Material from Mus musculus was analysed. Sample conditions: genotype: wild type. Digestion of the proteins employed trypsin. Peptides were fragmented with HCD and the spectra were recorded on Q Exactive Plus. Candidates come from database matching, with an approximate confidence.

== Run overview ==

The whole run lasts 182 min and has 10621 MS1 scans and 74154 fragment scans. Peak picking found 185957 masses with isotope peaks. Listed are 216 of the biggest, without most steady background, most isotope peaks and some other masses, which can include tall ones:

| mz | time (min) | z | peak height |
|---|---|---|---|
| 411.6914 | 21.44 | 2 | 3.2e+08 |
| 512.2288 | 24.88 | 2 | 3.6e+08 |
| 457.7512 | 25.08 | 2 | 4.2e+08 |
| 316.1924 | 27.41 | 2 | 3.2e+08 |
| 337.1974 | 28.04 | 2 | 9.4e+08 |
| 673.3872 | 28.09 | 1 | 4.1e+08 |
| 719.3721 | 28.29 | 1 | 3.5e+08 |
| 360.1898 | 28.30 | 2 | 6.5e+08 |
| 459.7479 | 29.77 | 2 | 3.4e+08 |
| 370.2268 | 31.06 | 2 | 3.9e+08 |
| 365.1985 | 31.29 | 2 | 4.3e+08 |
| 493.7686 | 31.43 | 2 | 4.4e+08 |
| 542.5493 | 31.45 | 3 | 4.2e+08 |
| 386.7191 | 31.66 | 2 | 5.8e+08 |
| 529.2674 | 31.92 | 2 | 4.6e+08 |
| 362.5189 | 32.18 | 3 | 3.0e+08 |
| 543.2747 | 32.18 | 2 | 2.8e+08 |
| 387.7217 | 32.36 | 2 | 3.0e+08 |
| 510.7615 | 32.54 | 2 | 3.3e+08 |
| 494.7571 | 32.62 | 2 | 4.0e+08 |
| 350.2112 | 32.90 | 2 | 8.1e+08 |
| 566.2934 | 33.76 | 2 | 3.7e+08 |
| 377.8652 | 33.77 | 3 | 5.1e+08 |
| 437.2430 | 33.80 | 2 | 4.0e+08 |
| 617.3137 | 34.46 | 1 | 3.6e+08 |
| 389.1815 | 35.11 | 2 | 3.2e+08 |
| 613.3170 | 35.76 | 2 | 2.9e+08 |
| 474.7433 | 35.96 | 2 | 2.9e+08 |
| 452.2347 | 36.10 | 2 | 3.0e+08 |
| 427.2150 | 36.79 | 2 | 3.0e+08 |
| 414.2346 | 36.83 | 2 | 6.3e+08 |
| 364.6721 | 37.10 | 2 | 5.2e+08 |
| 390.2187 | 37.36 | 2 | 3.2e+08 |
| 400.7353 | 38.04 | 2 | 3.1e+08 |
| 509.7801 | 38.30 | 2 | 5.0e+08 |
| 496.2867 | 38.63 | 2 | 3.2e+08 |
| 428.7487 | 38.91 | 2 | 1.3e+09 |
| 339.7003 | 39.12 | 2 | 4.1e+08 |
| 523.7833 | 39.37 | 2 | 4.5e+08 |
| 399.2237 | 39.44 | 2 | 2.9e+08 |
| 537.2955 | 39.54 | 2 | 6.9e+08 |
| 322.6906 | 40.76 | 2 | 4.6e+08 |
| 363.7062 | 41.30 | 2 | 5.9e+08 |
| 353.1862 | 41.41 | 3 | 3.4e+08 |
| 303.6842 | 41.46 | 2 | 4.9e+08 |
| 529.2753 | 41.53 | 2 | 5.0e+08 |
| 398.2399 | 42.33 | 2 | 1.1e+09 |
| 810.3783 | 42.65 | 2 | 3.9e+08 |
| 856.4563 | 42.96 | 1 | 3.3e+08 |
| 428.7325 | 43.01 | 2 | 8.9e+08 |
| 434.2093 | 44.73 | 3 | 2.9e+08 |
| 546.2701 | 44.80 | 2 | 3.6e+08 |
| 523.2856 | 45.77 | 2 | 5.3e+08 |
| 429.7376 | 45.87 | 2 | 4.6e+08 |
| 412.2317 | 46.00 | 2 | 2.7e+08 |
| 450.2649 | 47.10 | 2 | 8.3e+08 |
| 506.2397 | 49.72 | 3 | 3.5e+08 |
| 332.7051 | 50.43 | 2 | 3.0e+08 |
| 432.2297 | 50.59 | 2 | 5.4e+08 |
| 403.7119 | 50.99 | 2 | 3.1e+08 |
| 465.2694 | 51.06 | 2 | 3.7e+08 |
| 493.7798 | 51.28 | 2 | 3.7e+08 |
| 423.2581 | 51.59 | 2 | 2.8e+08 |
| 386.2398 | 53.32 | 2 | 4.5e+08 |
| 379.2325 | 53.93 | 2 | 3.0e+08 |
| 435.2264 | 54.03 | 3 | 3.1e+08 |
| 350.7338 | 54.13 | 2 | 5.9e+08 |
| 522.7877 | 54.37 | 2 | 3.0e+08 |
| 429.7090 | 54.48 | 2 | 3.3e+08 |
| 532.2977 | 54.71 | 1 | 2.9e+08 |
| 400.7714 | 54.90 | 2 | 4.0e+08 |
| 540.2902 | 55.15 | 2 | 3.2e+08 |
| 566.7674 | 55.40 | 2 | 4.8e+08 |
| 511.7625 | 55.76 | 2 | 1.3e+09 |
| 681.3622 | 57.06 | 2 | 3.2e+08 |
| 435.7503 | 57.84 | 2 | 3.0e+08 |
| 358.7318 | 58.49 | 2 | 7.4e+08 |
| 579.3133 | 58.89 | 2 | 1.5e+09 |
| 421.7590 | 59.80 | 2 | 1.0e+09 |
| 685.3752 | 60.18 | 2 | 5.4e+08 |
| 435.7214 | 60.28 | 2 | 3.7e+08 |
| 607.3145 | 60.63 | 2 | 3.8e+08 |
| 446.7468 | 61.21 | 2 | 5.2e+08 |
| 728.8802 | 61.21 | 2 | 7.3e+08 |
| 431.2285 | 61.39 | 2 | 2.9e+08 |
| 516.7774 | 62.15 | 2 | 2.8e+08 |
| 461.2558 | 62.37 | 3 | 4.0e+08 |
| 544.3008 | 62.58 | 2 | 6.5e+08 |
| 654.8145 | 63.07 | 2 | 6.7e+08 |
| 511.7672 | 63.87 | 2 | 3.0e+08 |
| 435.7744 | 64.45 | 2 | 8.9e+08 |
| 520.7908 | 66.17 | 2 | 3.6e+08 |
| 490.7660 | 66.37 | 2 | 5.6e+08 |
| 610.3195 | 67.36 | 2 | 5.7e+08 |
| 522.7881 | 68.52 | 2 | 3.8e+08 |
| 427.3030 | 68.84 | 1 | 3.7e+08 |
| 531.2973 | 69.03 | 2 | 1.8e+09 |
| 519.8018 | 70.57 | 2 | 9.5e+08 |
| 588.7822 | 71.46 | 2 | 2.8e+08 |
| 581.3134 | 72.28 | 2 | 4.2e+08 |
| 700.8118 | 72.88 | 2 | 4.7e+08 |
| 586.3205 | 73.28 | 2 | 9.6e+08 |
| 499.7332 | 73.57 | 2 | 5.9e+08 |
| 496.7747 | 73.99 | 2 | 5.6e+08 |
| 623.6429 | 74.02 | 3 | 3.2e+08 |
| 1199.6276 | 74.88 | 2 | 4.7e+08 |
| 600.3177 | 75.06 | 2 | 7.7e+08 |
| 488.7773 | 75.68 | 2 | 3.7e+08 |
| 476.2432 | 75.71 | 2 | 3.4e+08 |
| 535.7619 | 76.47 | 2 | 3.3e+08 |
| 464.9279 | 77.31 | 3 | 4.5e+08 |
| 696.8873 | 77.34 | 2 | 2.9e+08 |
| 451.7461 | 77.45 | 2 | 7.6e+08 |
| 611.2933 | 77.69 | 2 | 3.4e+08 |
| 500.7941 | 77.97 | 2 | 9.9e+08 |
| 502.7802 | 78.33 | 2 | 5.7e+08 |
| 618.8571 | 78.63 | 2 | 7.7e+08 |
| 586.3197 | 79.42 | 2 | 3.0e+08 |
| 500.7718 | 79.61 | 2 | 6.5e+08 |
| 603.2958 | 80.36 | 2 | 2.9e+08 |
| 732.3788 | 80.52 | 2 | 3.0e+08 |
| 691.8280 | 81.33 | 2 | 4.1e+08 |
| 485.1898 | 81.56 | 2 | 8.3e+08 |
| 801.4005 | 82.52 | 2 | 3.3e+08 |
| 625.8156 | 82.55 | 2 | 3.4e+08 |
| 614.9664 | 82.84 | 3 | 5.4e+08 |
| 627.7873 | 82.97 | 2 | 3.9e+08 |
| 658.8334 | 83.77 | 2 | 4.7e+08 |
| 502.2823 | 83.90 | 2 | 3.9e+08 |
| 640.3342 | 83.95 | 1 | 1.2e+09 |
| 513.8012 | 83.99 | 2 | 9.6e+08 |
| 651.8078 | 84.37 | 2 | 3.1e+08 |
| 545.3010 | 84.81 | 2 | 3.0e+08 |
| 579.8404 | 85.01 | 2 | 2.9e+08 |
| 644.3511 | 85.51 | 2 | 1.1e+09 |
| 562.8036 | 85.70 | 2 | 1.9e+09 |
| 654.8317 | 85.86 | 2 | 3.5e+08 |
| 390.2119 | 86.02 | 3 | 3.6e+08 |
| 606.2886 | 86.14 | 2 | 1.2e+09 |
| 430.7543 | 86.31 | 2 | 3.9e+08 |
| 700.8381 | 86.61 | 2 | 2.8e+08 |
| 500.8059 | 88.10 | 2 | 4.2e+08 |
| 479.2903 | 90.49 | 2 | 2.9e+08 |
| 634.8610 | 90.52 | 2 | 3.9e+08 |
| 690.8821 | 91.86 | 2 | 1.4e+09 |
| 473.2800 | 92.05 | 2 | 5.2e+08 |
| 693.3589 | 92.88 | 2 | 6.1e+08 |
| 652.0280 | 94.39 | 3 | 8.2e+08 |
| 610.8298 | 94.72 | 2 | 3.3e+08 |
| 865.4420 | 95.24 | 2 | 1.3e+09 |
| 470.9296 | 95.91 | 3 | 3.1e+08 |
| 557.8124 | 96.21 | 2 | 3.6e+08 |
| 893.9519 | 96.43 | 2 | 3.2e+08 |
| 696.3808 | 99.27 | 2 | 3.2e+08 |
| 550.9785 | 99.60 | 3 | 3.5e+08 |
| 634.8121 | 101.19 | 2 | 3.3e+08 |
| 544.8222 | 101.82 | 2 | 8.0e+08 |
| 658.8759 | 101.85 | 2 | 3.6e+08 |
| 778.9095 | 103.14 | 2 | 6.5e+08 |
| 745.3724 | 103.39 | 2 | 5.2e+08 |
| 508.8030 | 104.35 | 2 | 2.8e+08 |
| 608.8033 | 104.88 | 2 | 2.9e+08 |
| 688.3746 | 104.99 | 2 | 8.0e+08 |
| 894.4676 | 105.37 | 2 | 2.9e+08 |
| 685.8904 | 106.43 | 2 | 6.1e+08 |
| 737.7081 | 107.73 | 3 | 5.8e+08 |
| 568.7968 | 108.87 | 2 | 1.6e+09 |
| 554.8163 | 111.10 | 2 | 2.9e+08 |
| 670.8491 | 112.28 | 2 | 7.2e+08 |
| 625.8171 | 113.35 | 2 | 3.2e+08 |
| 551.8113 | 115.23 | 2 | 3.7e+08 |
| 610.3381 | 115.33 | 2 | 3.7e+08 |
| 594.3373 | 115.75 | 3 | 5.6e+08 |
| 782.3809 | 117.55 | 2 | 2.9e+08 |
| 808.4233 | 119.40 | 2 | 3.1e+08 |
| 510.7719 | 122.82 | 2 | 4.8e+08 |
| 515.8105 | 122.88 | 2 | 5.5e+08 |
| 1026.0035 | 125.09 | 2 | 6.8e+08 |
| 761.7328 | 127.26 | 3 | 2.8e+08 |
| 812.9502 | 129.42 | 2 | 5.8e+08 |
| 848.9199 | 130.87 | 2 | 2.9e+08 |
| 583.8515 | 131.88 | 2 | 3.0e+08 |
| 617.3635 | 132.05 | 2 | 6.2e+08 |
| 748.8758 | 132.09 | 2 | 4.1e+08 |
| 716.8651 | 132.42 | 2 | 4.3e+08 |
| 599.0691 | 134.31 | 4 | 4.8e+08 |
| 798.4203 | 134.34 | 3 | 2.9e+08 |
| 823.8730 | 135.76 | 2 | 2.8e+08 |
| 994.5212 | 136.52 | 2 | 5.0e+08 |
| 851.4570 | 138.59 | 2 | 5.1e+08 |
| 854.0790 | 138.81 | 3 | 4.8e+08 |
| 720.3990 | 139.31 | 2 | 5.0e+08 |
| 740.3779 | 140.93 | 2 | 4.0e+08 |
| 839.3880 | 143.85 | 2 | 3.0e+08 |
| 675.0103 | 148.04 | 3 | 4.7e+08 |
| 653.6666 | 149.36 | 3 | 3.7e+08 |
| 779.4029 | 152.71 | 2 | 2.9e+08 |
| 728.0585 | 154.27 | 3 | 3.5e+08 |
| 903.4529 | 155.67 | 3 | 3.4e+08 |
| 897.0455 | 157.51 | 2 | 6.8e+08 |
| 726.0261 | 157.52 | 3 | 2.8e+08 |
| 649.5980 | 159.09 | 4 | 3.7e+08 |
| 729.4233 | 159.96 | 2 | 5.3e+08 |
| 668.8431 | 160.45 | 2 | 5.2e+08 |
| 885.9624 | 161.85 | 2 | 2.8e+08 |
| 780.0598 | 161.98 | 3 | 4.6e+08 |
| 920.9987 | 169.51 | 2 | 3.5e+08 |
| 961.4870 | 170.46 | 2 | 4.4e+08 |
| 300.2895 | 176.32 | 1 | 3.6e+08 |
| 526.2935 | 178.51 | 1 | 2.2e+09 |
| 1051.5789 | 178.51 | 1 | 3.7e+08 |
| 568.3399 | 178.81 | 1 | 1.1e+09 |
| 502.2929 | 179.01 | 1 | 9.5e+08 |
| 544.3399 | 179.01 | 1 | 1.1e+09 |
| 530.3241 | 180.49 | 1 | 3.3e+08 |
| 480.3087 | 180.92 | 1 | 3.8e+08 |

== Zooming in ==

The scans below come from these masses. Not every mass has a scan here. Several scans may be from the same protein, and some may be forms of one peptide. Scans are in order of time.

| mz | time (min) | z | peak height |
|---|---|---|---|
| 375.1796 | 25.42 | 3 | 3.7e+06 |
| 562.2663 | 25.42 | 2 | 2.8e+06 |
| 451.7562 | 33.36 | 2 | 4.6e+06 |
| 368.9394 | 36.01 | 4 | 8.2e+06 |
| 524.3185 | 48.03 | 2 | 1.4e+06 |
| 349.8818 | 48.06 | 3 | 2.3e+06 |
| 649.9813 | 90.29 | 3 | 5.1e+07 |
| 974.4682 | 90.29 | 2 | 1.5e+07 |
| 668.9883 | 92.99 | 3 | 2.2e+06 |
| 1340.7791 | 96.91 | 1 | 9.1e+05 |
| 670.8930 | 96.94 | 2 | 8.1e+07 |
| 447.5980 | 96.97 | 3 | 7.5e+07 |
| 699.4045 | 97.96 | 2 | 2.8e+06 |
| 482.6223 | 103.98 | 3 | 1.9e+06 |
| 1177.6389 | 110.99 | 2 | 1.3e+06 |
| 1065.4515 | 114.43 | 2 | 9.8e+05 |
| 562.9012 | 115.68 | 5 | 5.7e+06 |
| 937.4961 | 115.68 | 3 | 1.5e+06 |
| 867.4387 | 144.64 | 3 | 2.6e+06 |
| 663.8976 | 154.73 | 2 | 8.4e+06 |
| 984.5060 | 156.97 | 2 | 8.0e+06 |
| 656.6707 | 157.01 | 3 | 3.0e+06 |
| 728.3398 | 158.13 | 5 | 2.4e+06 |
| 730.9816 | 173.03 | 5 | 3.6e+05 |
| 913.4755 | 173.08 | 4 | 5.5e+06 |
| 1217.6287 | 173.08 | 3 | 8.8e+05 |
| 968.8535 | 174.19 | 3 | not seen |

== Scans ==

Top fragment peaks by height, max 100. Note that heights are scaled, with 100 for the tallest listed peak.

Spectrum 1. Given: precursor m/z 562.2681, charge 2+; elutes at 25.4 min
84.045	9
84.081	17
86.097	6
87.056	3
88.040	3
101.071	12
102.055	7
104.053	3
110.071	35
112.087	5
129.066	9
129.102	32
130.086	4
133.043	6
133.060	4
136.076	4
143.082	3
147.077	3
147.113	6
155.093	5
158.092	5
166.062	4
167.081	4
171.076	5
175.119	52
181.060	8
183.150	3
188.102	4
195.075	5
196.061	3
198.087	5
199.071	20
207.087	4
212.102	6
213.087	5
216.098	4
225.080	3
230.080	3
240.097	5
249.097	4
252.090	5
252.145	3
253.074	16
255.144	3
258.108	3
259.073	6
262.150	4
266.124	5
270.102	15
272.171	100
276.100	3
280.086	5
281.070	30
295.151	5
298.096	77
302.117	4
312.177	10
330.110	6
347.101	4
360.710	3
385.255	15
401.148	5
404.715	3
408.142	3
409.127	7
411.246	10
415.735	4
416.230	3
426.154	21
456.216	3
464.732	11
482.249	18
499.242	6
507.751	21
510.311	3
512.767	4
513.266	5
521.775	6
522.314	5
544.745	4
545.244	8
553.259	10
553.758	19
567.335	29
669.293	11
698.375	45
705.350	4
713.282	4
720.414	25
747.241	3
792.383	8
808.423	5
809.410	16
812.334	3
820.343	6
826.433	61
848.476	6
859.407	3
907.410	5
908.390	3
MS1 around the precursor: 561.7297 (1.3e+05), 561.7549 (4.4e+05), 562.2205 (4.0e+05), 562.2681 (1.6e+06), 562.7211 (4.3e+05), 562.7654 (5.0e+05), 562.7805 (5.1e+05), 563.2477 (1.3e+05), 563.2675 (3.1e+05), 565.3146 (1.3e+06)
Peak annotations: {"175.12": "y1", "312.18": "y2", "411.25": "y3", "510.31": "y4", "567.34": "y5", "698.38": "y6", "826.43": "y7", "482.25": "y8^2", "298.10": "b2", "426.15": "b3", "713.28": "b6", "158.09": "y1-NH3", "295.15": "y2-NH3", "809.41": "y7-NH3", "280.09": "b2-H2O", "408.14": "b3-H2O", "409.13": "b3-NH3", "133.04": "a1", "270.10": "a2", "553.26": "p-H2O^2", "266.12": "int HQ", "84.05": "imm. Q-NH3", "101.07": "imm. Q", "104.05": "imm. M", "110.07": "imm. H", "112.09": "imm. R-NH3"}
Putative peptide: C(cam)HQMGVVHR
Est. probability: 99%

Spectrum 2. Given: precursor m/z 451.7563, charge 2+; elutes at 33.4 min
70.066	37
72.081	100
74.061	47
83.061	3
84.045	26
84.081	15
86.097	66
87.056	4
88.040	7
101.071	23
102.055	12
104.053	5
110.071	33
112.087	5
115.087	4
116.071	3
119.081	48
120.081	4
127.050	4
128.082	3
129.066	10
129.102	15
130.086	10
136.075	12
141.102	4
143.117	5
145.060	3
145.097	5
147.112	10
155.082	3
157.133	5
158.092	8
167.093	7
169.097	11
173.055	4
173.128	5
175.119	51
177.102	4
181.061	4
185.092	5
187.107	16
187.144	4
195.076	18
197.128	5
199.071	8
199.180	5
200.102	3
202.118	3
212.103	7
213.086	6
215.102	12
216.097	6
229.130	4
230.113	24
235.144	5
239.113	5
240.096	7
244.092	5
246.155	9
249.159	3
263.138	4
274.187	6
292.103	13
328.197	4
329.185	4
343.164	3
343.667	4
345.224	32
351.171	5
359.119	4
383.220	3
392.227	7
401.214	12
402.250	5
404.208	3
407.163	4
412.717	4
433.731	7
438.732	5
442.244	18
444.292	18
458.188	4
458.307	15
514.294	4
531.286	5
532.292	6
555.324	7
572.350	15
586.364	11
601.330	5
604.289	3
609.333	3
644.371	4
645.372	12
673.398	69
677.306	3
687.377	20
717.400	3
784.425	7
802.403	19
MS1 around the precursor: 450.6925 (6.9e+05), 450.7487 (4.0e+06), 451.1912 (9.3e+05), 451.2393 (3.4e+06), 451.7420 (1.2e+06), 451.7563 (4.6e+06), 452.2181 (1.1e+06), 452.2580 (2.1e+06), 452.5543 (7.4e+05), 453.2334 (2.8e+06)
Peak annotations: {"175.12": "y1", "274.19": "y2", "345.22": "y3", "458.31": "y4", "586.36": "y5", "673.40": "y6", "230.11": "b2", "158.09": "y1-NH3", "328.20": "y3-NH3", "784.43": "y7-NH3", "392.23": "y7-H2O^2", "212.10": "b2-H2O", "213.09": "b2-NH3", "74.06": "a1", "202.12": "a2", "72.08": "imm. V", "84.05": "imm. Q-NH3", "86.10": "imm. L/I", "101.07": "imm. Q", "112.09": "imm. R-NH3"}
Putative peptide: TQSQLAVR
Est. probability: 99%
Likely also present: VDDQVVAR, charge 2, m/z 451.24; its peaks: b2 215.10, y2 246.16, y4 444.29, b4 458.19, y5 572.35, y6 687.38, y7 802.40

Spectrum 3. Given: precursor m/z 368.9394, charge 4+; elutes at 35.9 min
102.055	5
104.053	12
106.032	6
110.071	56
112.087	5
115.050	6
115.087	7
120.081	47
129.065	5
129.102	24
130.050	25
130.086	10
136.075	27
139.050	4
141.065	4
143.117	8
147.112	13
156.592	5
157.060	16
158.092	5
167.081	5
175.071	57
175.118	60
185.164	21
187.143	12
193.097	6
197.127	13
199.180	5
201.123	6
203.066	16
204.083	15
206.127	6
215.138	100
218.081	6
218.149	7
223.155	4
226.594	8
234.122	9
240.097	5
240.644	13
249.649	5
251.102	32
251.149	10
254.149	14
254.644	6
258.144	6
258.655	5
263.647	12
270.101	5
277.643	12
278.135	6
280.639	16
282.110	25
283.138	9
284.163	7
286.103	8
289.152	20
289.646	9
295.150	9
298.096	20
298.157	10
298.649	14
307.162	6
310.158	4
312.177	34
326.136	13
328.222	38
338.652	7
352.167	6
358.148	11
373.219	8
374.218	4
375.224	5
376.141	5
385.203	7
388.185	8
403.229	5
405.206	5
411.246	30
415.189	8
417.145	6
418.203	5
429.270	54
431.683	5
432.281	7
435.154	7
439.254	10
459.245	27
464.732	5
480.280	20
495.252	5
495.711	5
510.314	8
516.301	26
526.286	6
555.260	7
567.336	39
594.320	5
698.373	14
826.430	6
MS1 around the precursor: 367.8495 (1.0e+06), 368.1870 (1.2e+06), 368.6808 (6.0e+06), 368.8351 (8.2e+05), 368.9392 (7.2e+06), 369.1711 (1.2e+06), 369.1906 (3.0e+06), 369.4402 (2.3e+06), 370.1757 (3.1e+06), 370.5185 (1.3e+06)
Against scan 1, this peptide measures about 349.21 Da heavier. Recurring here: that scan's y1, y2, y3, y4, y5, y6 and y7.
Peak annotations: {"175.12": "y1", "312.18": "y2", "156.59": "y2^2", "411.25": "y3", "206.13": "y3^2", "510.31": "y4", "567.34": "y5", "698.37": "y6", "826.43": "y7", "388.19": "b6^2", "158.09": "y1-NH3", "295.15": "y2-NH3", "405.21": "y7-NH3^2", "185.16": "a2", "435.15": "int HC(cam)H", "104.05": "imm. M", "110.07": "imm. H", "112.09": "imm. R-NH3"}
Putative peptide: VLHC(cam)HQMGVVHR
Est. probability: 99%

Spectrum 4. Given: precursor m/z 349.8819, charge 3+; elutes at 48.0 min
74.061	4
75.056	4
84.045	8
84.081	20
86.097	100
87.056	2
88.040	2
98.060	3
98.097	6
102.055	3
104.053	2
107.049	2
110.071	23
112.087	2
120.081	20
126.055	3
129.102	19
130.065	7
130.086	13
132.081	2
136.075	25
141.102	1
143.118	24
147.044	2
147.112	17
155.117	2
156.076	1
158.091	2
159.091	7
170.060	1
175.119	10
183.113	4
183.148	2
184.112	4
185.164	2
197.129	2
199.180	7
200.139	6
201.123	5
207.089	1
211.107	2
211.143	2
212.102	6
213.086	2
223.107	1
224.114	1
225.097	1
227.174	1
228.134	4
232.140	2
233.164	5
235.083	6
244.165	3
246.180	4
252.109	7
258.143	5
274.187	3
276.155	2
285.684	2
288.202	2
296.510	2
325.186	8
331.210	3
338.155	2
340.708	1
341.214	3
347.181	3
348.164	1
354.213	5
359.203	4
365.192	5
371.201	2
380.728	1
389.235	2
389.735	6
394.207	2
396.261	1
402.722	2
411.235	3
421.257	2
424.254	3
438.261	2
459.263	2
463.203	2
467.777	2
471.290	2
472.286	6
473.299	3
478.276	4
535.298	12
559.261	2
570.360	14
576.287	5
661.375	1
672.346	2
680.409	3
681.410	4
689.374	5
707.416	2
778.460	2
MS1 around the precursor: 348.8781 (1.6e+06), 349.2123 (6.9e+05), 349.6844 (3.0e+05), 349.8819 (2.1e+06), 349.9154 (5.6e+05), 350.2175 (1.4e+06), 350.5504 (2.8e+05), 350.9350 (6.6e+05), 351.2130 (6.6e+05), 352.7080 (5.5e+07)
Peak annotations: {"147.11": "y1", "74.06": "y1^2", "246.18": "y2", "570.36": "y5", "285.68": "y5^2", "707.42": "y6", "354.21": "y6^2", "411.24": "y7^2", "467.78": "y8^2", "227.17": "b2", "341.21": "b3", "478.28": "b4", "689.37": "b6", "129.10": "y1-H2O", "130.09": "y1-NH3", "402.72": "y7-NH3^2", "459.26": "y8-NH3^2", "672.35": "b6-NH3", "199.18": "a2", "661.38": "a6", "325.19": "int PNI", "365.19": "int LNH", "424.25": "int PNIV", "463.20": "int NHPN", "84.08": "imm. K-NH3", "86.10": "imm. L/I", "87.06": "imm. N", "110.07": "imm. H"}
Putative peptide: ILNHPNIVK
Est. probability: 99%

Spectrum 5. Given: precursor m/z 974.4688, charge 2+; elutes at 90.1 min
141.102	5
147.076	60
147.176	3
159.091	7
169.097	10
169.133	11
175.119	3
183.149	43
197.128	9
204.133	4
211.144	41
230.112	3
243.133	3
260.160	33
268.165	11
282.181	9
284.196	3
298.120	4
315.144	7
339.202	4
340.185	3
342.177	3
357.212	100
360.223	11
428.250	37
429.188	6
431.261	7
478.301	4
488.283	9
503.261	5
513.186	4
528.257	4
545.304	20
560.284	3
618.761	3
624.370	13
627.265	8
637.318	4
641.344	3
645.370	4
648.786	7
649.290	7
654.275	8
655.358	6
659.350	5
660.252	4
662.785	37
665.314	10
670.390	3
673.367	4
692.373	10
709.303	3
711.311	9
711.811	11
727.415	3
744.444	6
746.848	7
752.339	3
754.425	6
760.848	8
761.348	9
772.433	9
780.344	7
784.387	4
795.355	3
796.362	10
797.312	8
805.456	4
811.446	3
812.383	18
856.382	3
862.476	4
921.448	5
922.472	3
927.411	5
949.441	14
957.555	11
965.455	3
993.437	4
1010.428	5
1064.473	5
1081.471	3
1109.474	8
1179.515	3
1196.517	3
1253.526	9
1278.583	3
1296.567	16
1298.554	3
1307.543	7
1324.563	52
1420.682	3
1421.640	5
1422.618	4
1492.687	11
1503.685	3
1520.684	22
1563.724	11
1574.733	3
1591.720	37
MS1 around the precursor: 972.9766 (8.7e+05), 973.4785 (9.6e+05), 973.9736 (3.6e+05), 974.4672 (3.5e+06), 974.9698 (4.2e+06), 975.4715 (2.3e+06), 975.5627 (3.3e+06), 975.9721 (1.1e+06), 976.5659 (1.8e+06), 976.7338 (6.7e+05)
Peak annotations: {"147.08": "y1", "260.16": "y2", "357.21": "y3", "428.25": "y4", "624.37": "y6", "1420.68": "y13", "315.14": "b2", "429.19": "b3", "528.26": "b4", "665.31": "b5", "812.38": "b6", "949.44": "b7", "1109.47": "b8", "1253.53": "b10", "627.27": "b10^2", "1324.56": "b11", "662.79": "b11^2", "711.31": "b12^2", "1520.68": "b13", "760.85": "b13^2", "1591.72": "b14", "796.36": "b14^2", "243.13": "y2-NH3", "339.20": "y3-H2O", "340.19": "y3-NH3", "298.12": "b2-NH3", "795.36": "b6-NH3", "1307.54": "b11-NH3", "654.28": "b11-NH3^2", "752.34": "b13-NH3^2", "637.32": "a5", "784.39": "a6", "921.45": "a7", "1081.47": "a8", "1296.57": "a11", "1492.69": "a13", "1563.72": "a14", "965.46": "p-H2O^2", "141.10": "int AP-CO", "169.10": "int AP", "169.13": "int PV-CO", "183.15": "int PL-CO", "197.13": "int PV", "211.14": "int PL", "268.17": "int APV", "282.18": "int APL", "342.18": "int QNV", "478.30": "int PVAPL", "159.09": "imm. W", "711.81": "b12^2 M+1", "761.35": "b13^2 M+1"}
Putative peptide: WQNVHFHC(cam)SGAPVAPLQ
Est. probability: 99%

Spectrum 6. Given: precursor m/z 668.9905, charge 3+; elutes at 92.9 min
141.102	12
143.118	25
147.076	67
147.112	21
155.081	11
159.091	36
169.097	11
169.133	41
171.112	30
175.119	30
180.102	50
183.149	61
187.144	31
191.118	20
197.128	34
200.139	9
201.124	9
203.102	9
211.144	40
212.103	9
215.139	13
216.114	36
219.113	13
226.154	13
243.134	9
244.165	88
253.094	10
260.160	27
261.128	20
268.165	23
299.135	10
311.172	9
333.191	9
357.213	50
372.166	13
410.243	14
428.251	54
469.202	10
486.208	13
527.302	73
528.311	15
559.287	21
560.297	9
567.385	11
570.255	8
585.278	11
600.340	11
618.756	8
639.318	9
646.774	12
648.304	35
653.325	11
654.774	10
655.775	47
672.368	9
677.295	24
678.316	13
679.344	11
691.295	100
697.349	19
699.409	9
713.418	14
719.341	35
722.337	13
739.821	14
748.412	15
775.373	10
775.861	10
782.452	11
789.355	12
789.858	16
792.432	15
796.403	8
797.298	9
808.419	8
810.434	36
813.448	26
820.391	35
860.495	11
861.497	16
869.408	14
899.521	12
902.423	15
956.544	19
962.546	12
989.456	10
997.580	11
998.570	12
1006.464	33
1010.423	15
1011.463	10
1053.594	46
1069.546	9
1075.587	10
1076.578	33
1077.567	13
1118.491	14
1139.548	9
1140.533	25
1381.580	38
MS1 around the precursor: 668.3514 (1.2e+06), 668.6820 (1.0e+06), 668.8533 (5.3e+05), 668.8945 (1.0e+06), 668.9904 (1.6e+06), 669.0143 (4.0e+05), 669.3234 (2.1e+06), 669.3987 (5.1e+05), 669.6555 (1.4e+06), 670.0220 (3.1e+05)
Compared with scan 5, the neutral mass is about 57.03 Da heavier. The peaks in common include scan 5's y1, y2, y3 and y4. Moved by the same mass: that scan's b2 to 372.17, b3 to 486.21, b4 to 585.28, b5 to 722.34, b6 to 869.41.
Peak annotations: {"147.08": "y1", "260.16": "y2", "357.21": "y3", "428.25": "y4", "372.17": "b2", "486.21": "b3", "585.28": "b4", "722.34": "b5", "869.41": "b6", "1006.46": "b7", "655.78": "b10^2", "1381.58": "b11", "691.30": "b11^2", "739.82": "b12^2", "789.36": "b13^2", "243.13": "y2-NH3", "410.24": "y4-H2O", "618.76": "b9-NH3^2", "646.77": "b10-H2O^2", "216.11": "a1", "268.17": "int APV", "159.09": "imm. W", "789.86": "b13^2 M+1"}
Putative peptide: (cam)-WQNVHFHC(cam)SGAPVAPLQ
Est. probability: 75%

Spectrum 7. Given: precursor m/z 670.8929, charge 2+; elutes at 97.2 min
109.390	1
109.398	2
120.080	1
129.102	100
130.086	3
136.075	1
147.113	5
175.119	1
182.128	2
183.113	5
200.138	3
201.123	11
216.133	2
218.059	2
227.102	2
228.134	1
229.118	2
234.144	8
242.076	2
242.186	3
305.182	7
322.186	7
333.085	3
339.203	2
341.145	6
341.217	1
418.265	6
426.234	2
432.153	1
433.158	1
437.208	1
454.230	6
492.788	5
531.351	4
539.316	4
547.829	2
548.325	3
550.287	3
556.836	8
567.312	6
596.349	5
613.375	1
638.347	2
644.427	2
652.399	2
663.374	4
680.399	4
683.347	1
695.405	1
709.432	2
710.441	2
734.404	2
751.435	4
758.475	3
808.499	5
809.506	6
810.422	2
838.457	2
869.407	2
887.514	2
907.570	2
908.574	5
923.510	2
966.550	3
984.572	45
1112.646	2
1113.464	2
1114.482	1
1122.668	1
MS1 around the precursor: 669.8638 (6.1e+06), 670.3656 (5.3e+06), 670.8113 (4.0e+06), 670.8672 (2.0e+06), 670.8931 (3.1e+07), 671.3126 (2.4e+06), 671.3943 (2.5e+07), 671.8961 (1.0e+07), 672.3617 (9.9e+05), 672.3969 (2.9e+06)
Peak annotations: {"147.11": "y1", "234.14": "y2", "305.18": "y3", "418.27": "y4", "531.35": "y5", "644.43": "y6", "758.48": "y7", "887.51": "y8", "984.57": "y9", "492.79": "y9^2", "1112.65": "y10", "556.84": "y10^2", "613.38": "y11^2", "229.12": "b2", "810.42": "b7", "923.51": "b8", "129.10": "y1-H2O", "130.09": "y1-NH3", "216.13": "y2-H2O", "966.55": "y9-H2O", "547.83": "y10-H2O^2", "548.33": "y10-NH3^2", "339.20": "b3-H2O", "201.12": "a2", "341.15": "int PEN", "341.22": "int NLL", "454.23": "int PENL", "567.31": "int PENLL", "680.40": "int PENLLL"}
Putative peptide: DLKPENLLLASK
Est. probability: 99%

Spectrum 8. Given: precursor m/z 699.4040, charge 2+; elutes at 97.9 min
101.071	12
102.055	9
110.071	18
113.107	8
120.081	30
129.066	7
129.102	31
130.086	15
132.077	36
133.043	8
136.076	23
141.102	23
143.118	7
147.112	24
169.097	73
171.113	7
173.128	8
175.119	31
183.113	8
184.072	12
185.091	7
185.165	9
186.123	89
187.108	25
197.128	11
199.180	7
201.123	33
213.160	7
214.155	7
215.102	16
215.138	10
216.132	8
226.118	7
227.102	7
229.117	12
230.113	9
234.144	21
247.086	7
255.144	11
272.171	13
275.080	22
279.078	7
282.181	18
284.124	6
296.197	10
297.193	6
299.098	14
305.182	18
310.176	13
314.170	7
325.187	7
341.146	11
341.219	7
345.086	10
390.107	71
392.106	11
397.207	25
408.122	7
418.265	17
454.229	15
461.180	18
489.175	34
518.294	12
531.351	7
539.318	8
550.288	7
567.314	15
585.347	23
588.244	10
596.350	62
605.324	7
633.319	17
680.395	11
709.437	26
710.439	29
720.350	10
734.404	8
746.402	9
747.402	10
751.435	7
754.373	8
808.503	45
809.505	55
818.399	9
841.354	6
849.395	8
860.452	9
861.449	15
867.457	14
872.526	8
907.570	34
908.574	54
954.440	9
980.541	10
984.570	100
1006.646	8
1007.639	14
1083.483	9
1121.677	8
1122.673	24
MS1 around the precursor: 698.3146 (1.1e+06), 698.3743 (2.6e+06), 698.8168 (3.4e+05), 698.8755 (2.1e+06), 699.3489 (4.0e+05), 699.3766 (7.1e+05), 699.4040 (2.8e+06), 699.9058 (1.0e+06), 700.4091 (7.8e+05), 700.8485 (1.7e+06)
Against scan 7, this peptide measures about 57.02 Da heavier. The peaks in common include scan 7's b2, y1, y2, y3, y4, y5 and y9. Shifted by that mass, divided by the ion's charge: scan 7's b7 to 867.46, b8 to 980.54, y10^2 to 585.35.
Peak annotations: {"147.11": "y1", "234.14": "y2", "305.18": "y3", "418.27": "y4", "531.35": "y5", "984.57": "y9", "585.35": "y10^2", "229.12": "b2", "754.37": "b6", "867.46": "b7", "980.54": "b8", "129.10": "y1-H2O", "130.09": "y1-NH3", "216.13": "y2-H2O", "397.21": "b3-NH3", "201.12": "a2", "102.06": "imm. E"}
Putative peptide: DLK(cam)PENLLLASK
Est. probability: 75%

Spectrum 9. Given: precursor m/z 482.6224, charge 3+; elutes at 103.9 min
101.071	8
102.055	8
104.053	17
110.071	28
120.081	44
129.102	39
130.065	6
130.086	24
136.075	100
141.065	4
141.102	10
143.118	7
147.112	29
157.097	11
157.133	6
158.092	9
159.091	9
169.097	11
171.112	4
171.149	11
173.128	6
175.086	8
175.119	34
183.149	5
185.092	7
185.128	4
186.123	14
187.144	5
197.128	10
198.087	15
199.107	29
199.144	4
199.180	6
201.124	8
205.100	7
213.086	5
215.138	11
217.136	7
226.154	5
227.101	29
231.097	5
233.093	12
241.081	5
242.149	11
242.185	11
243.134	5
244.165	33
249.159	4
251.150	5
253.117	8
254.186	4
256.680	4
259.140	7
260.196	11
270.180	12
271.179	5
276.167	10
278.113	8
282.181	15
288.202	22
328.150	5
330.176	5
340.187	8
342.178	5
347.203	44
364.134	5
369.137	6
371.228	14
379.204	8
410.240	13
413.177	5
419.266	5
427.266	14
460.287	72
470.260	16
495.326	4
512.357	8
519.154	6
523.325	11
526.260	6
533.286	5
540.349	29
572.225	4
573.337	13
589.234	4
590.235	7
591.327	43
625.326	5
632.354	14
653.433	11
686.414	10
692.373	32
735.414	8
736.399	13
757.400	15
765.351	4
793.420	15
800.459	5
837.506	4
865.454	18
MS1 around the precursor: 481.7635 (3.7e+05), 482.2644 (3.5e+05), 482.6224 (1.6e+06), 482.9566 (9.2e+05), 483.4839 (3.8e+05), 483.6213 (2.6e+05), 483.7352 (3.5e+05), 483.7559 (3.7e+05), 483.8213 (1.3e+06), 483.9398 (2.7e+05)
Peak annotations: {"175.12": "y1", "276.17": "y2", "347.20": "y3", "460.29": "y4", "591.33": "y5", "692.37": "y6", "793.42": "y7", "171.11": "b1", "427.27": "b4", "540.35": "b5", "653.43": "b6", "158.09": "y1-NH3", "259.14": "y2-NH3", "330.18": "y3-NH3", "282.18": "b2-NH3", "141.10": "b2-H2O^2", "410.24": "b4-NH3", "523.33": "b5-NH3", "419.27": "b8-H2O^2", "143.12": "a1", "512.36": "a5", "242.15": "int GAI", "104.05": "imm. M"}
Putative peptide: (cam)-LKGAILTTMLATR
Est. probability: 60%
Next best: LK(cam)GAILTTMLATR (10%)

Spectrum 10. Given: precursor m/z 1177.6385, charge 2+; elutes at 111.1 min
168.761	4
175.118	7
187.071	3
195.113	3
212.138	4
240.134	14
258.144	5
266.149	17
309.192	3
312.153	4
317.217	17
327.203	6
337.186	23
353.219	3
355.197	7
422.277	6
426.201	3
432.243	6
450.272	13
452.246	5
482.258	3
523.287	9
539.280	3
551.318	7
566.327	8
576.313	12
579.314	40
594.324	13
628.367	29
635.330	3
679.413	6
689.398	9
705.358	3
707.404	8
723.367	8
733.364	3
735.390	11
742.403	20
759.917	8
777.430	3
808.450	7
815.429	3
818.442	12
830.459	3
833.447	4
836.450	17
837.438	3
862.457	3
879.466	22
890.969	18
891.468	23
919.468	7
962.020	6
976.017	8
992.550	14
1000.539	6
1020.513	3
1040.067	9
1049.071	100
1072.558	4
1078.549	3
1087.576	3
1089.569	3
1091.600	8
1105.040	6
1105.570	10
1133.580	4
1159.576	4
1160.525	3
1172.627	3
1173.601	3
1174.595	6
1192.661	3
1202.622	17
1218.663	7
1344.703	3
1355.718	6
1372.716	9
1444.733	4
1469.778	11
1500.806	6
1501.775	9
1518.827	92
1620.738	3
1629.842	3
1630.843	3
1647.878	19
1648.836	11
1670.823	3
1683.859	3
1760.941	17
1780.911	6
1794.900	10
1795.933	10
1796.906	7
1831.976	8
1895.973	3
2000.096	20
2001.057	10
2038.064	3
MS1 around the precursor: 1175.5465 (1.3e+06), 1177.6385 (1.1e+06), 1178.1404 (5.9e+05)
Peak annotations: {"317.22": "y3", "432.24": "y4", "628.37": "y6", "742.40": "y7", "879.47": "y8", "992.55": "y9", "1091.60": "y10", "1192.66": "y11", "1518.83": "y14", "759.92": "y14^2", "1647.88": "y15", "1760.94": "y16", "1831.98": "y17", "2000.10": "y19", "1000.54": "y19^2", "1049.07": "y20^2", "258.14": "b3", "355.20": "b4", "452.25": "b5", "523.29": "b6", "594.32": "b7", "707.40": "b8", "836.45": "b9", "962.02": "b19^2", "2038.06": "b20", "862.46": "y8-NH3", "1500.81": "y14-H2O", "1501.78": "y14-NH3", "1629.84": "y15-H2O", "1630.84": "y15-NH3", "815.43": "y15-H2O^2", "1040.07": "y20-H2O^2", "240.13": "b3-H2O", "337.19": "b4-H2O", "576.31": "b7-H2O", "689.40": "b8-H2O", "818.44": "b9-H2O", "1344.70": "b14-H2O", "327.20": "a4", "566.33": "a7", "679.41": "a8", "808.45": "a9", "195.11": "int PP", "266.15": "int PPA", "312.15": "int PVD", "353.22": "int PAAL", "426.20": "int NPVD", "450.27": "int PPAAL", "482.26": "int PAALE", "579.31": "int PPAALE"}
Putative peptide: GSLPPAALEPQTTVIHNPVDGIK
Est. probability: 99%

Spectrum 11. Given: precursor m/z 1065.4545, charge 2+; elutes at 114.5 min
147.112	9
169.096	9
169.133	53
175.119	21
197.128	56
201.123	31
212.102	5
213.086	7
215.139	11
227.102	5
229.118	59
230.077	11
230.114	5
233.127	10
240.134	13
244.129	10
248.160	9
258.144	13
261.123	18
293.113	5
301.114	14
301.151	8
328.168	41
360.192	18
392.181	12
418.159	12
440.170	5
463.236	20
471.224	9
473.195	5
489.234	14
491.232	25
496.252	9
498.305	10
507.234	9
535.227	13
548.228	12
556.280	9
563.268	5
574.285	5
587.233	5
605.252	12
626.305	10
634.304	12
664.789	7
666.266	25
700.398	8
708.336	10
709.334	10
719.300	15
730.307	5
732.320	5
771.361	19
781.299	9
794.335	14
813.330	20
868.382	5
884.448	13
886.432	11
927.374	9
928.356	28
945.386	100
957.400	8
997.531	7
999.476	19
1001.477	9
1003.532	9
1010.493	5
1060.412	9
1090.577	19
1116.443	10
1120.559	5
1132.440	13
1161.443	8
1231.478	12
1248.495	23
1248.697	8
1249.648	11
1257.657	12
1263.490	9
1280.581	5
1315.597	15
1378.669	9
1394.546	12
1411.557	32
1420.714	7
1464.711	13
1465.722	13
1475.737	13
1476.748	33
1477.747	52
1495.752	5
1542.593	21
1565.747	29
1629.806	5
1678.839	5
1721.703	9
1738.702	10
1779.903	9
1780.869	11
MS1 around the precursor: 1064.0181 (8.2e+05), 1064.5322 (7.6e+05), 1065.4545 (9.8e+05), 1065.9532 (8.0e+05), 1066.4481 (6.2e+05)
Peak annotations: {"548.23": "y4", "605.25": "y5", "719.30": "y6", "945.39": "y8", "1060.41": "y9", "1248.50": "y11", "1411.56": "y12", "1542.59": "y13", "1738.70": "y15", "229.12": "b2", "392.18": "b3", "489.23": "b4", "927.37": "y8-H2O", "928.36": "y8-NH3", "1231.48": "y11-NH3", "1721.70": "y15-NH3", "471.22": "b4-H2O", "201.12": "a2", "301.11": "int ENG", "328.17": "int PVM", "360.19": "int YPV", "440.17": "int NGHM", "473.20": "int GHMF", "491.23": "int YPVM", "535.23": "int PENGH", "666.27": "int PENGHM"}
Putative peptide: VEYPVMYSTDPENGHMFN
Est. probability: 99%

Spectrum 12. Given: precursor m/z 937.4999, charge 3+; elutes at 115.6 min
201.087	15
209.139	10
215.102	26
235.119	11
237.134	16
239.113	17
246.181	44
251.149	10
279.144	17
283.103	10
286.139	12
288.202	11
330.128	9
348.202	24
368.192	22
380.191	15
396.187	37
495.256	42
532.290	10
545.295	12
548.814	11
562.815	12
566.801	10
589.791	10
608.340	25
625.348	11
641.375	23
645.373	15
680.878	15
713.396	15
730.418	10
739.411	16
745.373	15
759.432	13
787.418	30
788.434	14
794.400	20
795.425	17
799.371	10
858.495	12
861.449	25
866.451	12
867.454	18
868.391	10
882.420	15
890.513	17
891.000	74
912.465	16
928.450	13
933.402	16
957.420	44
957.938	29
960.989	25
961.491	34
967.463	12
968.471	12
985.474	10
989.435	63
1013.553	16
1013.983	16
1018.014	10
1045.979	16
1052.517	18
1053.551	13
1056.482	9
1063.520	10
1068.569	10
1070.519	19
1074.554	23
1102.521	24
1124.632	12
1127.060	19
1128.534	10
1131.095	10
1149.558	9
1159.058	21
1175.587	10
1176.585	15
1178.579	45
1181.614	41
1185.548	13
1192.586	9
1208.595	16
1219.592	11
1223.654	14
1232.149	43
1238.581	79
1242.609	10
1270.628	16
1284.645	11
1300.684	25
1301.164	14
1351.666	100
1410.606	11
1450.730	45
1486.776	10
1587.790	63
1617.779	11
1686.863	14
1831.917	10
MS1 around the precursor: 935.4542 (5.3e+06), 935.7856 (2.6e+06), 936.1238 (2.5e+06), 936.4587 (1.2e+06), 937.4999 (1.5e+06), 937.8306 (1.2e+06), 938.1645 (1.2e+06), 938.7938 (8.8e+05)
Peak annotations: {"288.20": "y2", "795.43": "y6", "866.45": "y7", "1052.52": "y9", "1238.58": "y11", "1351.67": "y12", "1450.73": "y13", "1587.79": "y14", "794.40": "y14^2", "1686.86": "y15", "912.47": "y16^2", "960.99": "y17^2", "1018.01": "y18^2", "1074.55": "y19^2", "1131.10": "y20^2", "1181.61": "y21^2", "1232.15": "y22^2", "1300.68": "y23^2", "867.45": "y23^3", "348.20": "b3", "890.51": "b8", "1124.63": "b10", "562.82": "b10^2", "680.88": "b12^2", "730.42": "b13^2", "532.29": "b5-H2O", "645.37": "b6-H2O", "961.49": "y17^2 M+1"}
Putative peptide: PIHTTILNPHVHVIGEDAAC(cam)IAYIR
Est. probability: 99%

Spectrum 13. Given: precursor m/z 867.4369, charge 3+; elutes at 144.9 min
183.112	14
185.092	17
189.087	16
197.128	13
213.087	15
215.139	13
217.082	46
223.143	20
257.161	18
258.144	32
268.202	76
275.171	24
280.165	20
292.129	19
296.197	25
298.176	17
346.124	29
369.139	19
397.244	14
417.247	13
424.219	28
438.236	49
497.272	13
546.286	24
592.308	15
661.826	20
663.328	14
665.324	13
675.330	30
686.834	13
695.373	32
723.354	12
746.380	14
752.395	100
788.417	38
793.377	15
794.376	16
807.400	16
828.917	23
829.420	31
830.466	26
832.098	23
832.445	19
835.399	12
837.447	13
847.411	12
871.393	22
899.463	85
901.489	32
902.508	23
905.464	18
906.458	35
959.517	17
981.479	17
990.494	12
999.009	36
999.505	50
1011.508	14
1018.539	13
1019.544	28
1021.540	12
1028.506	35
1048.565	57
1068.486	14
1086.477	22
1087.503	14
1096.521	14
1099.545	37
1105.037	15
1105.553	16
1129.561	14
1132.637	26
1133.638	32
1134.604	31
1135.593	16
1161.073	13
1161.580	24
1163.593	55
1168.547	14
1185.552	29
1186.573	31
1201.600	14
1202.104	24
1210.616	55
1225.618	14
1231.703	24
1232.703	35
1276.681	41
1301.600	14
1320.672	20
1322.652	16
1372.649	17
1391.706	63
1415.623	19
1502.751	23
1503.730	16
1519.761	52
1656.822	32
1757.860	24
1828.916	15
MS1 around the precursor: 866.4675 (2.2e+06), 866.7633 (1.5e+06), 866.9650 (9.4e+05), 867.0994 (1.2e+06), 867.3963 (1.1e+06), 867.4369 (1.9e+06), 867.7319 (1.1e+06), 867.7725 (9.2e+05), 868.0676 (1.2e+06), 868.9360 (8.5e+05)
Peak annotations: none
Putative peptide: no reliable match

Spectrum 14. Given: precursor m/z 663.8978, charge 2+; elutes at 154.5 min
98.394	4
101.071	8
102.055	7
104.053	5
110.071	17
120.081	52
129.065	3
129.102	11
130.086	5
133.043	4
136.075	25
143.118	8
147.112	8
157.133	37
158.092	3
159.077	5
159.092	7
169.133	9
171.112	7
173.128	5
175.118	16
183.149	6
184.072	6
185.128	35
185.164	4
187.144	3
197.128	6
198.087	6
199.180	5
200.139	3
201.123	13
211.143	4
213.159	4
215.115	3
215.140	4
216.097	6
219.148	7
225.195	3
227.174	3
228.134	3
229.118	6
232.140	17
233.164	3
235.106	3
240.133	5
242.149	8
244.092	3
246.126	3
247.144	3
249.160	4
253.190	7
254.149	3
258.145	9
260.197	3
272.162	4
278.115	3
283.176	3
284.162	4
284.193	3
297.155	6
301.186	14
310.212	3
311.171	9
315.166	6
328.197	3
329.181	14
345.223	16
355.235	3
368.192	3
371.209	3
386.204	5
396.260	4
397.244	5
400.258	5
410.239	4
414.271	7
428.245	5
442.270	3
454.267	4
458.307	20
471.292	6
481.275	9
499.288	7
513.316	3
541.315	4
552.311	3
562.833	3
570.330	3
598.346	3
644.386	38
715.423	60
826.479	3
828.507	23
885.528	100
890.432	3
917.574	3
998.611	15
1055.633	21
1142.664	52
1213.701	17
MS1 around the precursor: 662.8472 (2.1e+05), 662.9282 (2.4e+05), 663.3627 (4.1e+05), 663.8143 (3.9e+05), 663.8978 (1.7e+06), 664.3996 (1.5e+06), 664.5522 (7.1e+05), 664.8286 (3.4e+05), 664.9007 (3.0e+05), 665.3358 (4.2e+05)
Peak annotations: {"175.12": "y1", "232.14": "y2", "345.22": "y3", "458.31": "y4", "644.39": "y5", "715.42": "y6", "828.51": "y7", "885.53": "y8", "998.61": "y9", "1055.63": "y10", "1142.66": "y11", "1213.70": "y12", "185.13": "b2", "272.16": "b3", "329.18": "b4", "442.27": "b5", "499.29": "b6", "158.09": "y1-NH3", "215.12": "y2-NH3", "328.20": "y3-NH3", "562.83": "y11-H2O^2", "598.35": "y12-H2O^2", "254.15": "b3-H2O", "311.17": "b4-H2O", "481.28": "b6-H2O", "157.13": "a2", "301.19": "a4", "414.27": "a5", "471.29": "a6", "143.12": "int GL-CO", "159.08": "int AS", "171.11": "int GL", "198.09": "int ASG-H2O", "199.18": "int II-CO", "216.10": "int ASG", "227.17": "int II", "228.13": "int GLG", "240.13": "int SGL-H2O", "242.15": "int GLA", "258.15": "int SGL", "284.19": "int LGL", "315.17": "int SGLG", "355.24": "int LGLA", "371.21": "int LAW", "159.09": "imm. W"}
Putative peptide: IASGLGLAWIIGR
Est. probability: 99%

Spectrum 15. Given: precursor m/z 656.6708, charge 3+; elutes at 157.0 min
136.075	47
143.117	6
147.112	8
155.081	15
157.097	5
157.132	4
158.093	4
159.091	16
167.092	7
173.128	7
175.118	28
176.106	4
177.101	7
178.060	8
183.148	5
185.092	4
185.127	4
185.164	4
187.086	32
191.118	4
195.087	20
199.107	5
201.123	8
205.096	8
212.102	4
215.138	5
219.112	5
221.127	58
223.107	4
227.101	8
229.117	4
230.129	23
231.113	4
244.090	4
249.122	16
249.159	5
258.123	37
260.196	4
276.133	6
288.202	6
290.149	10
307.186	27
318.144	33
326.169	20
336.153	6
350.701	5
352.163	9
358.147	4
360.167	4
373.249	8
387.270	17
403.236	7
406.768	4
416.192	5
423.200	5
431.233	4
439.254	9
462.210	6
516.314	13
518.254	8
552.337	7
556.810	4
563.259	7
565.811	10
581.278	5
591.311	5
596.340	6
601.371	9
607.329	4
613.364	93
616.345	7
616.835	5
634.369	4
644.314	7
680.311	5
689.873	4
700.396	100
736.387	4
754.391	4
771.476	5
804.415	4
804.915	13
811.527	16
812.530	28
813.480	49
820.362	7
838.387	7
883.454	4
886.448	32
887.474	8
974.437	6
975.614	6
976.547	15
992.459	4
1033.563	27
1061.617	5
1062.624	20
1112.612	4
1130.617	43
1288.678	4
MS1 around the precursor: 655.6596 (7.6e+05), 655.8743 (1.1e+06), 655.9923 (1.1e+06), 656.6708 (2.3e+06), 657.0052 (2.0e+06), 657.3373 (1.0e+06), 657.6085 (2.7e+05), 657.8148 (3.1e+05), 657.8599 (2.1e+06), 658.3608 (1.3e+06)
Peak annotations: {"175.12": "y1", "288.20": "y2", "387.27": "y3", "516.31": "y4", "613.36": "y5", "307.19": "y5^2", "700.40": "y6", "350.70": "y6^2", "813.48": "y7", "976.55": "y8", "1033.56": "y9", "1130.62": "y10", "565.81": "y10^2", "1288.68": "y12", "258.12": "b2", "462.21": "b4", "680.31": "b6", "838.39": "b8", "992.46": "b10", "158.09": "y1-NH3", "596.34": "y5-NH3", "1112.61": "y10-H2O", "556.81": "y10-H2O^2", "607.33": "y11-H2O^2", "230.13": "a2", "155.08": "int PG", "157.10": "int SP-CO", "173.13": "int LS-CO", "177.10": "int FG-CO", "185.09": "int SP", "191.12": "int FA-CO", "199.11": "int TP", "201.12": "int LS", "205.10": "int FG", "219.11": "int FA", "227.10": "int PE", "229.12": "int EV", "276.13": "int GFA", "318.14": "int PGY", "326.17": "int PEV", "352.16": "int FGF", "423.20": "int FGFA", "439.25": "int PEVL", "136.08": "imm. Y", "159.09": "imm. W"}
Putative peptide: AWFGFAGTPGYLSPEVLR
Est. probability: 99%

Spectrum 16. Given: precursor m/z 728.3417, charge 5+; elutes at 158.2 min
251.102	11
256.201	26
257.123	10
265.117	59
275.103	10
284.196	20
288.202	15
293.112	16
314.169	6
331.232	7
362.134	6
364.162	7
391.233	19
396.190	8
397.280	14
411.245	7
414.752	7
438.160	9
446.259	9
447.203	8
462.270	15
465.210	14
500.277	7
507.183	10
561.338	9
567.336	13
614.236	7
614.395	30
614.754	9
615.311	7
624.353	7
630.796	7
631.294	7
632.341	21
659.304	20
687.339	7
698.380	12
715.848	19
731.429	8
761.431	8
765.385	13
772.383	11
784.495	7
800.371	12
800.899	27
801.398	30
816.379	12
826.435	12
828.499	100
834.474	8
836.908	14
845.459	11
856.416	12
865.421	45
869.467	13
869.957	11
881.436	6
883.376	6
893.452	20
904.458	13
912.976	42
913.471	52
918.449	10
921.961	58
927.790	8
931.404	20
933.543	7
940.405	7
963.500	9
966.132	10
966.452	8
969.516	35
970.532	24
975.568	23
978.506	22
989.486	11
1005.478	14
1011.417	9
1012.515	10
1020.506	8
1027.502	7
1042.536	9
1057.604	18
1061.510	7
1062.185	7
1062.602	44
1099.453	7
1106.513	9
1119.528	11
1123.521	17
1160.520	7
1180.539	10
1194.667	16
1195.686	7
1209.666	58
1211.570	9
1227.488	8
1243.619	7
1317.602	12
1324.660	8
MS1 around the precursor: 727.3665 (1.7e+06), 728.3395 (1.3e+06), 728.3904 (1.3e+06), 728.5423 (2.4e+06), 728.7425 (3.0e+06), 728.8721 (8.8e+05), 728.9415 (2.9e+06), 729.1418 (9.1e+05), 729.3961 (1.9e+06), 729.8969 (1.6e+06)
Relative to scan 3, the neutral mass is about 2164.94 Da heavier. The peaks in common include that scan's y3, y5, y6 and y7.
Peak annotations: {"411.25": "y3", "567.34": "y5", "698.38": "y6", "826.44": "y7", "963.50": "y8", "1123.52": "y9", "1317.60": "y10", "659.30": "y10^2", "715.85": "y11^2", "765.39": "y12^2", "800.90": "y13^2", "865.42": "y14^2", "921.96": "y15^2", "978.51": "y16^2", "1042.54": "y17^2", "989.49": "y25^3", "1061.51": "y27^3", "293.11": "b2", "1106.51": "y9-NH3", "856.42": "y14-H2O^2", "912.98": "y15-H2O^2", "969.52": "y16-H2O^2", "275.10": "b2-H2O", "438.16": "b3-H2O", "265.12": "a2", "284.20": "int AVL", "314.17": "int LEA", "801.40": "y13^2 M+1", "913.47": "y15-H2O^2 M+1"}
Putative peptide: EYYSEADASHC(cam)IQQILEAVLH(cam)C(cam)HQMGVVHR
Est. probability: 60%
Next best: EYYSEADASHC(cam)IQQILEAVLHC(cam)H(cam)QMGVVHR (15%)

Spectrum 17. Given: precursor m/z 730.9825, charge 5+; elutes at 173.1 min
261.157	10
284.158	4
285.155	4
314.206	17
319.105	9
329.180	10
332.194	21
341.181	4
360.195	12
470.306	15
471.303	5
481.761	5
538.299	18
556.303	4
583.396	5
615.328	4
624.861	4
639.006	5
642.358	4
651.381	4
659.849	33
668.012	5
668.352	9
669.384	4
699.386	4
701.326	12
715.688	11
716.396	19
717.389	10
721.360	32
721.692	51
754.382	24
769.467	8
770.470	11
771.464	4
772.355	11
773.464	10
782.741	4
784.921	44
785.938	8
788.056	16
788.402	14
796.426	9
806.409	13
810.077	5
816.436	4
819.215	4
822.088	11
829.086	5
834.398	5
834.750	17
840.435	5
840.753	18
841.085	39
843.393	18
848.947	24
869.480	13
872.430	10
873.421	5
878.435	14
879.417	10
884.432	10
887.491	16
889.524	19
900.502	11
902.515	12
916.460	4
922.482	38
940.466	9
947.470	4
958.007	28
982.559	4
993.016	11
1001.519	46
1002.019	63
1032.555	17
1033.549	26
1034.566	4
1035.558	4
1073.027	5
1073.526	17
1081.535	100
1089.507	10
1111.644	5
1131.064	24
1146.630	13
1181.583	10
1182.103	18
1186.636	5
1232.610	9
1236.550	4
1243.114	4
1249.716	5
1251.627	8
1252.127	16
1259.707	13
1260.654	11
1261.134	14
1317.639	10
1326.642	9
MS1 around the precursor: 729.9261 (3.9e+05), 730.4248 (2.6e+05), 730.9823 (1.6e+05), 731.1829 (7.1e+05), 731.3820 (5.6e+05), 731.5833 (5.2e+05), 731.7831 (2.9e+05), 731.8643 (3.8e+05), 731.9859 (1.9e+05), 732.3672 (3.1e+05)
Peak annotations: {"806.41": "y8", "481.76": "y9^2", "538.30": "y10^2", "659.85": "y12^2", "716.40": "y13^2", "784.92": "y14^2", "848.95": "y15^2", "922.48": "y16^2", "615.33": "y16^3", "958.01": "y17^2", "639.01": "y17^3", "1001.52": "y18^2", "668.01": "y18^3", "1081.54": "y19^2", "721.36": "y19^3", "1131.06": "y20^2", "754.38": "y20^3", "1181.58": "y21^2", "788.06": "y21^3", "840.75": "y23^3", "884.43": "y24^3", "285.16": "b4", "556.30": "b7", "669.38": "b8", "887.49": "b10", "788.40": "y8-H2O", "840.44": "y15-NH3^2", "993.02": "y18-NH3^2", "1073.03": "y19-NH3^2", "1251.63": "y23-H2O^2", "1252.13": "y23-NH3^2", "1317.64": "y24-NH3^2", "651.38": "b8-H2O", "869.48": "b10-H2O", "982.56": "b11-H2O", "261.16": "int LF", "319.11": "int C(cam)SA", "329.18": "int GSLA", "332.19": "int ALF", "668.35": "y18^3 M+1", "721.69": "y19^3 M+1", "841.09": "y23^3 M+1", "1002.02": "y18^2 M+1"}
Putative peptide: GAVGSLALFALMGTTVC(cam)SAFQHLGWIRPGLGYGSR
Est. probability: 99%

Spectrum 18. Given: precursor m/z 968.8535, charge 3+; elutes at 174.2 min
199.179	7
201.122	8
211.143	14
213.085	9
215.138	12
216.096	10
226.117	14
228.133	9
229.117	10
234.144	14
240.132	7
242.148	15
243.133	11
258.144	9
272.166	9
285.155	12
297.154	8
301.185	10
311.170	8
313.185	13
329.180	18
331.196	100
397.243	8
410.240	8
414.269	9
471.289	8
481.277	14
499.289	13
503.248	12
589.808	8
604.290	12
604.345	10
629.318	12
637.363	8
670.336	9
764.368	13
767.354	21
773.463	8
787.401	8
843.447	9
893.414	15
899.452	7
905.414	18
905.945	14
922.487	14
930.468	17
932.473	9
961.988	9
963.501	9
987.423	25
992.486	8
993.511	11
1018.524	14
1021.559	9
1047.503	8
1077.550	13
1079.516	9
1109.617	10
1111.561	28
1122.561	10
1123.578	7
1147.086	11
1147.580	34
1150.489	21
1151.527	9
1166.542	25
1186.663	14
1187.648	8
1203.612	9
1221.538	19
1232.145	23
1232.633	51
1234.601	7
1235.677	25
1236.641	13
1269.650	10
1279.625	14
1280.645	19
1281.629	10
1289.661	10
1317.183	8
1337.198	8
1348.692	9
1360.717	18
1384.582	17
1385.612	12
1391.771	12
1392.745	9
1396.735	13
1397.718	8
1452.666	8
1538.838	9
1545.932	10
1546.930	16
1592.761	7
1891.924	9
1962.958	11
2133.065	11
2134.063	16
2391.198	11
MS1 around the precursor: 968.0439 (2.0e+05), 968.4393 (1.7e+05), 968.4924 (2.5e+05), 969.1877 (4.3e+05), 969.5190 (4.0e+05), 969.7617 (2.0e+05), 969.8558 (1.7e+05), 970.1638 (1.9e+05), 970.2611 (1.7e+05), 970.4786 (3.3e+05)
Peak annotations: {"234.14": "y2", "331.20": "y3", "503.25": "y5", "604.29": "y6", "767.35": "y7", "987.42": "y9", "1150.49": "y10", "1221.54": "y11", "1384.58": "y12", "961.99": "y17^2", "1018.52": "y18^2", "1111.56": "y19^2", "1147.09": "y20^2", "1203.61": "y21^2", "1232.15": "y22^2", "1317.18": "y24^2", "1360.72": "y25^2", "329.18": "b4", "499.29": "b6", "313.19": "y3-H2O", "311.17": "b4-H2O", "481.28": "b6-H2O", "301.19": "a4", "471.29": "a6", "216.10": "int ASG", "228.13": "int GLG", "240.13": "int SGL-H2O", "242.15": "int GLA", "258.14": "int SGL"}
Putative peptide: IASGLGLAWIIGRVLYAYGYYTGDPSK
Est. probability: 90%

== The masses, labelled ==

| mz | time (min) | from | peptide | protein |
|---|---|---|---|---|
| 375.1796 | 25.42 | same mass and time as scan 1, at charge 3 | C(cam)HQMGVVHR | Camk2b (or a close relative) |
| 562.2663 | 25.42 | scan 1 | C(cam)HQMGVVHR | Camk2b (or a close relative) |
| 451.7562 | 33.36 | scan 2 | TQSQLAVR | Htra2 |
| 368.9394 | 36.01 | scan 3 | VLHC(cam)HQMGVVHR | Camk2b (or a close relative) |
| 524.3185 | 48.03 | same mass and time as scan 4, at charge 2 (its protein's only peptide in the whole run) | ILNHPNIVK | Mark1 (or a close relative) (rests on one peptide) |
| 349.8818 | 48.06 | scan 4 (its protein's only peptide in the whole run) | ILNHPNIVK | Mark1 (or a close relative) (rests on one peptide) |
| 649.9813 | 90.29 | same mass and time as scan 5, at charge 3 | WQNVHFHC(cam)SGAPVAPLQ | Camk2b |
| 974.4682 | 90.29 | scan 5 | WQNVHFHC(cam)SGAPVAPLQ | Camk2b |
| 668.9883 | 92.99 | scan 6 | (cam)-WQNVHFHC(cam)SGAPVAPLQ (uncertain) | Camk2b, if the peptide is right |
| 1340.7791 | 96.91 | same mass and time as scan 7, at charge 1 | DLKPENLLLASK | Camk2b (or a close relative) |
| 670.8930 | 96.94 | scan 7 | DLKPENLLLASK | Camk2b (or a close relative) |
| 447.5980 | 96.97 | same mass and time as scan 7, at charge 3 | DLKPENLLLASK | Camk2b (or a close relative) |
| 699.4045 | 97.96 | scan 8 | DLK(cam)PENLLLASK (uncertain) | Camk2b (or a close relative), if the peptide is right |
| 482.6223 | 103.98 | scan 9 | (cam)-LKGAILTTMLATR (uncertain) | Camk2b (or a close relative), if the peptide is right |
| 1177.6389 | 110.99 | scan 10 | GSLPPAALEPQTTVIHNPVDGIK | Camk2b |
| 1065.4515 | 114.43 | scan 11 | VEYPVMYSTDPENGHMFN | Mgst3 |
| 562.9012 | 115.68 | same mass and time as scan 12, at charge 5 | PIHTTILNPHVHVIGEDAAC(cam)IAYIR | Camk2b (or a close relative) |
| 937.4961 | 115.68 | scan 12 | PIHTTILNPHVHVIGEDAAC(cam)IAYIR | Camk2b (or a close relative) |
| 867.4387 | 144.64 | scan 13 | no label | - |
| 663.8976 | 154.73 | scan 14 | IASGLGLAWIIGR | Mgst3 |
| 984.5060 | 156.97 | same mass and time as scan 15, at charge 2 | AWFGFAGTPGYLSPEVLR | Camk2b (or a close relative) |
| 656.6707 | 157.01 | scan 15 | AWFGFAGTPGYLSPEVLR | Camk2b (or a close relative) |
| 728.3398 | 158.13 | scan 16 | EYYSEADASHC(cam)IQQILEAVLH(cam)C(cam)HQMGVVHR (uncertain) | Camk2b (or a close relative), if the peptide is right |
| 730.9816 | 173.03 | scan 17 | GAVGSLALFALMGTTVC(cam)SAFQHLGWIRPGLGYGSR | Mgst3 |
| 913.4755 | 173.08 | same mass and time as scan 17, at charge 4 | GAVGSLALFALMGTTVC(cam)SAFQHLGWIRPGLGYGSR | Mgst3 |
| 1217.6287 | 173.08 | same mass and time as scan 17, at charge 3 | GAVGSLALFALMGTTVC(cam)SAFQHLGWIRPGLGYGSR | Mgst3 |
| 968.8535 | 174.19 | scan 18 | IASGLGLAWIIGRVLYAYGYYTGDPSK | Mgst3 |

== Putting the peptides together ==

- Scans 1, 3, 5, 7, 10, 12 and 15: 7 peptides of Calcium/calmodulin-dependent protein kinase type II subunit beta (Camk2b, P28652). These scans cover residues 124-147, 170-187, 370-392, 473-497 and 526-542 of its 542 residues. 5 of the peptides could also come from a close relative. Scans 6, 8, 9 and 16 may belong here too.
- Scans 11, 14, 17 and 18: 4 peptides of Glutathione S-transferase 3, mitochondrial (Mgst3, Q9CPU4). These scans cover residues 38-55, 85-111 and 115-149 of its 153 residues.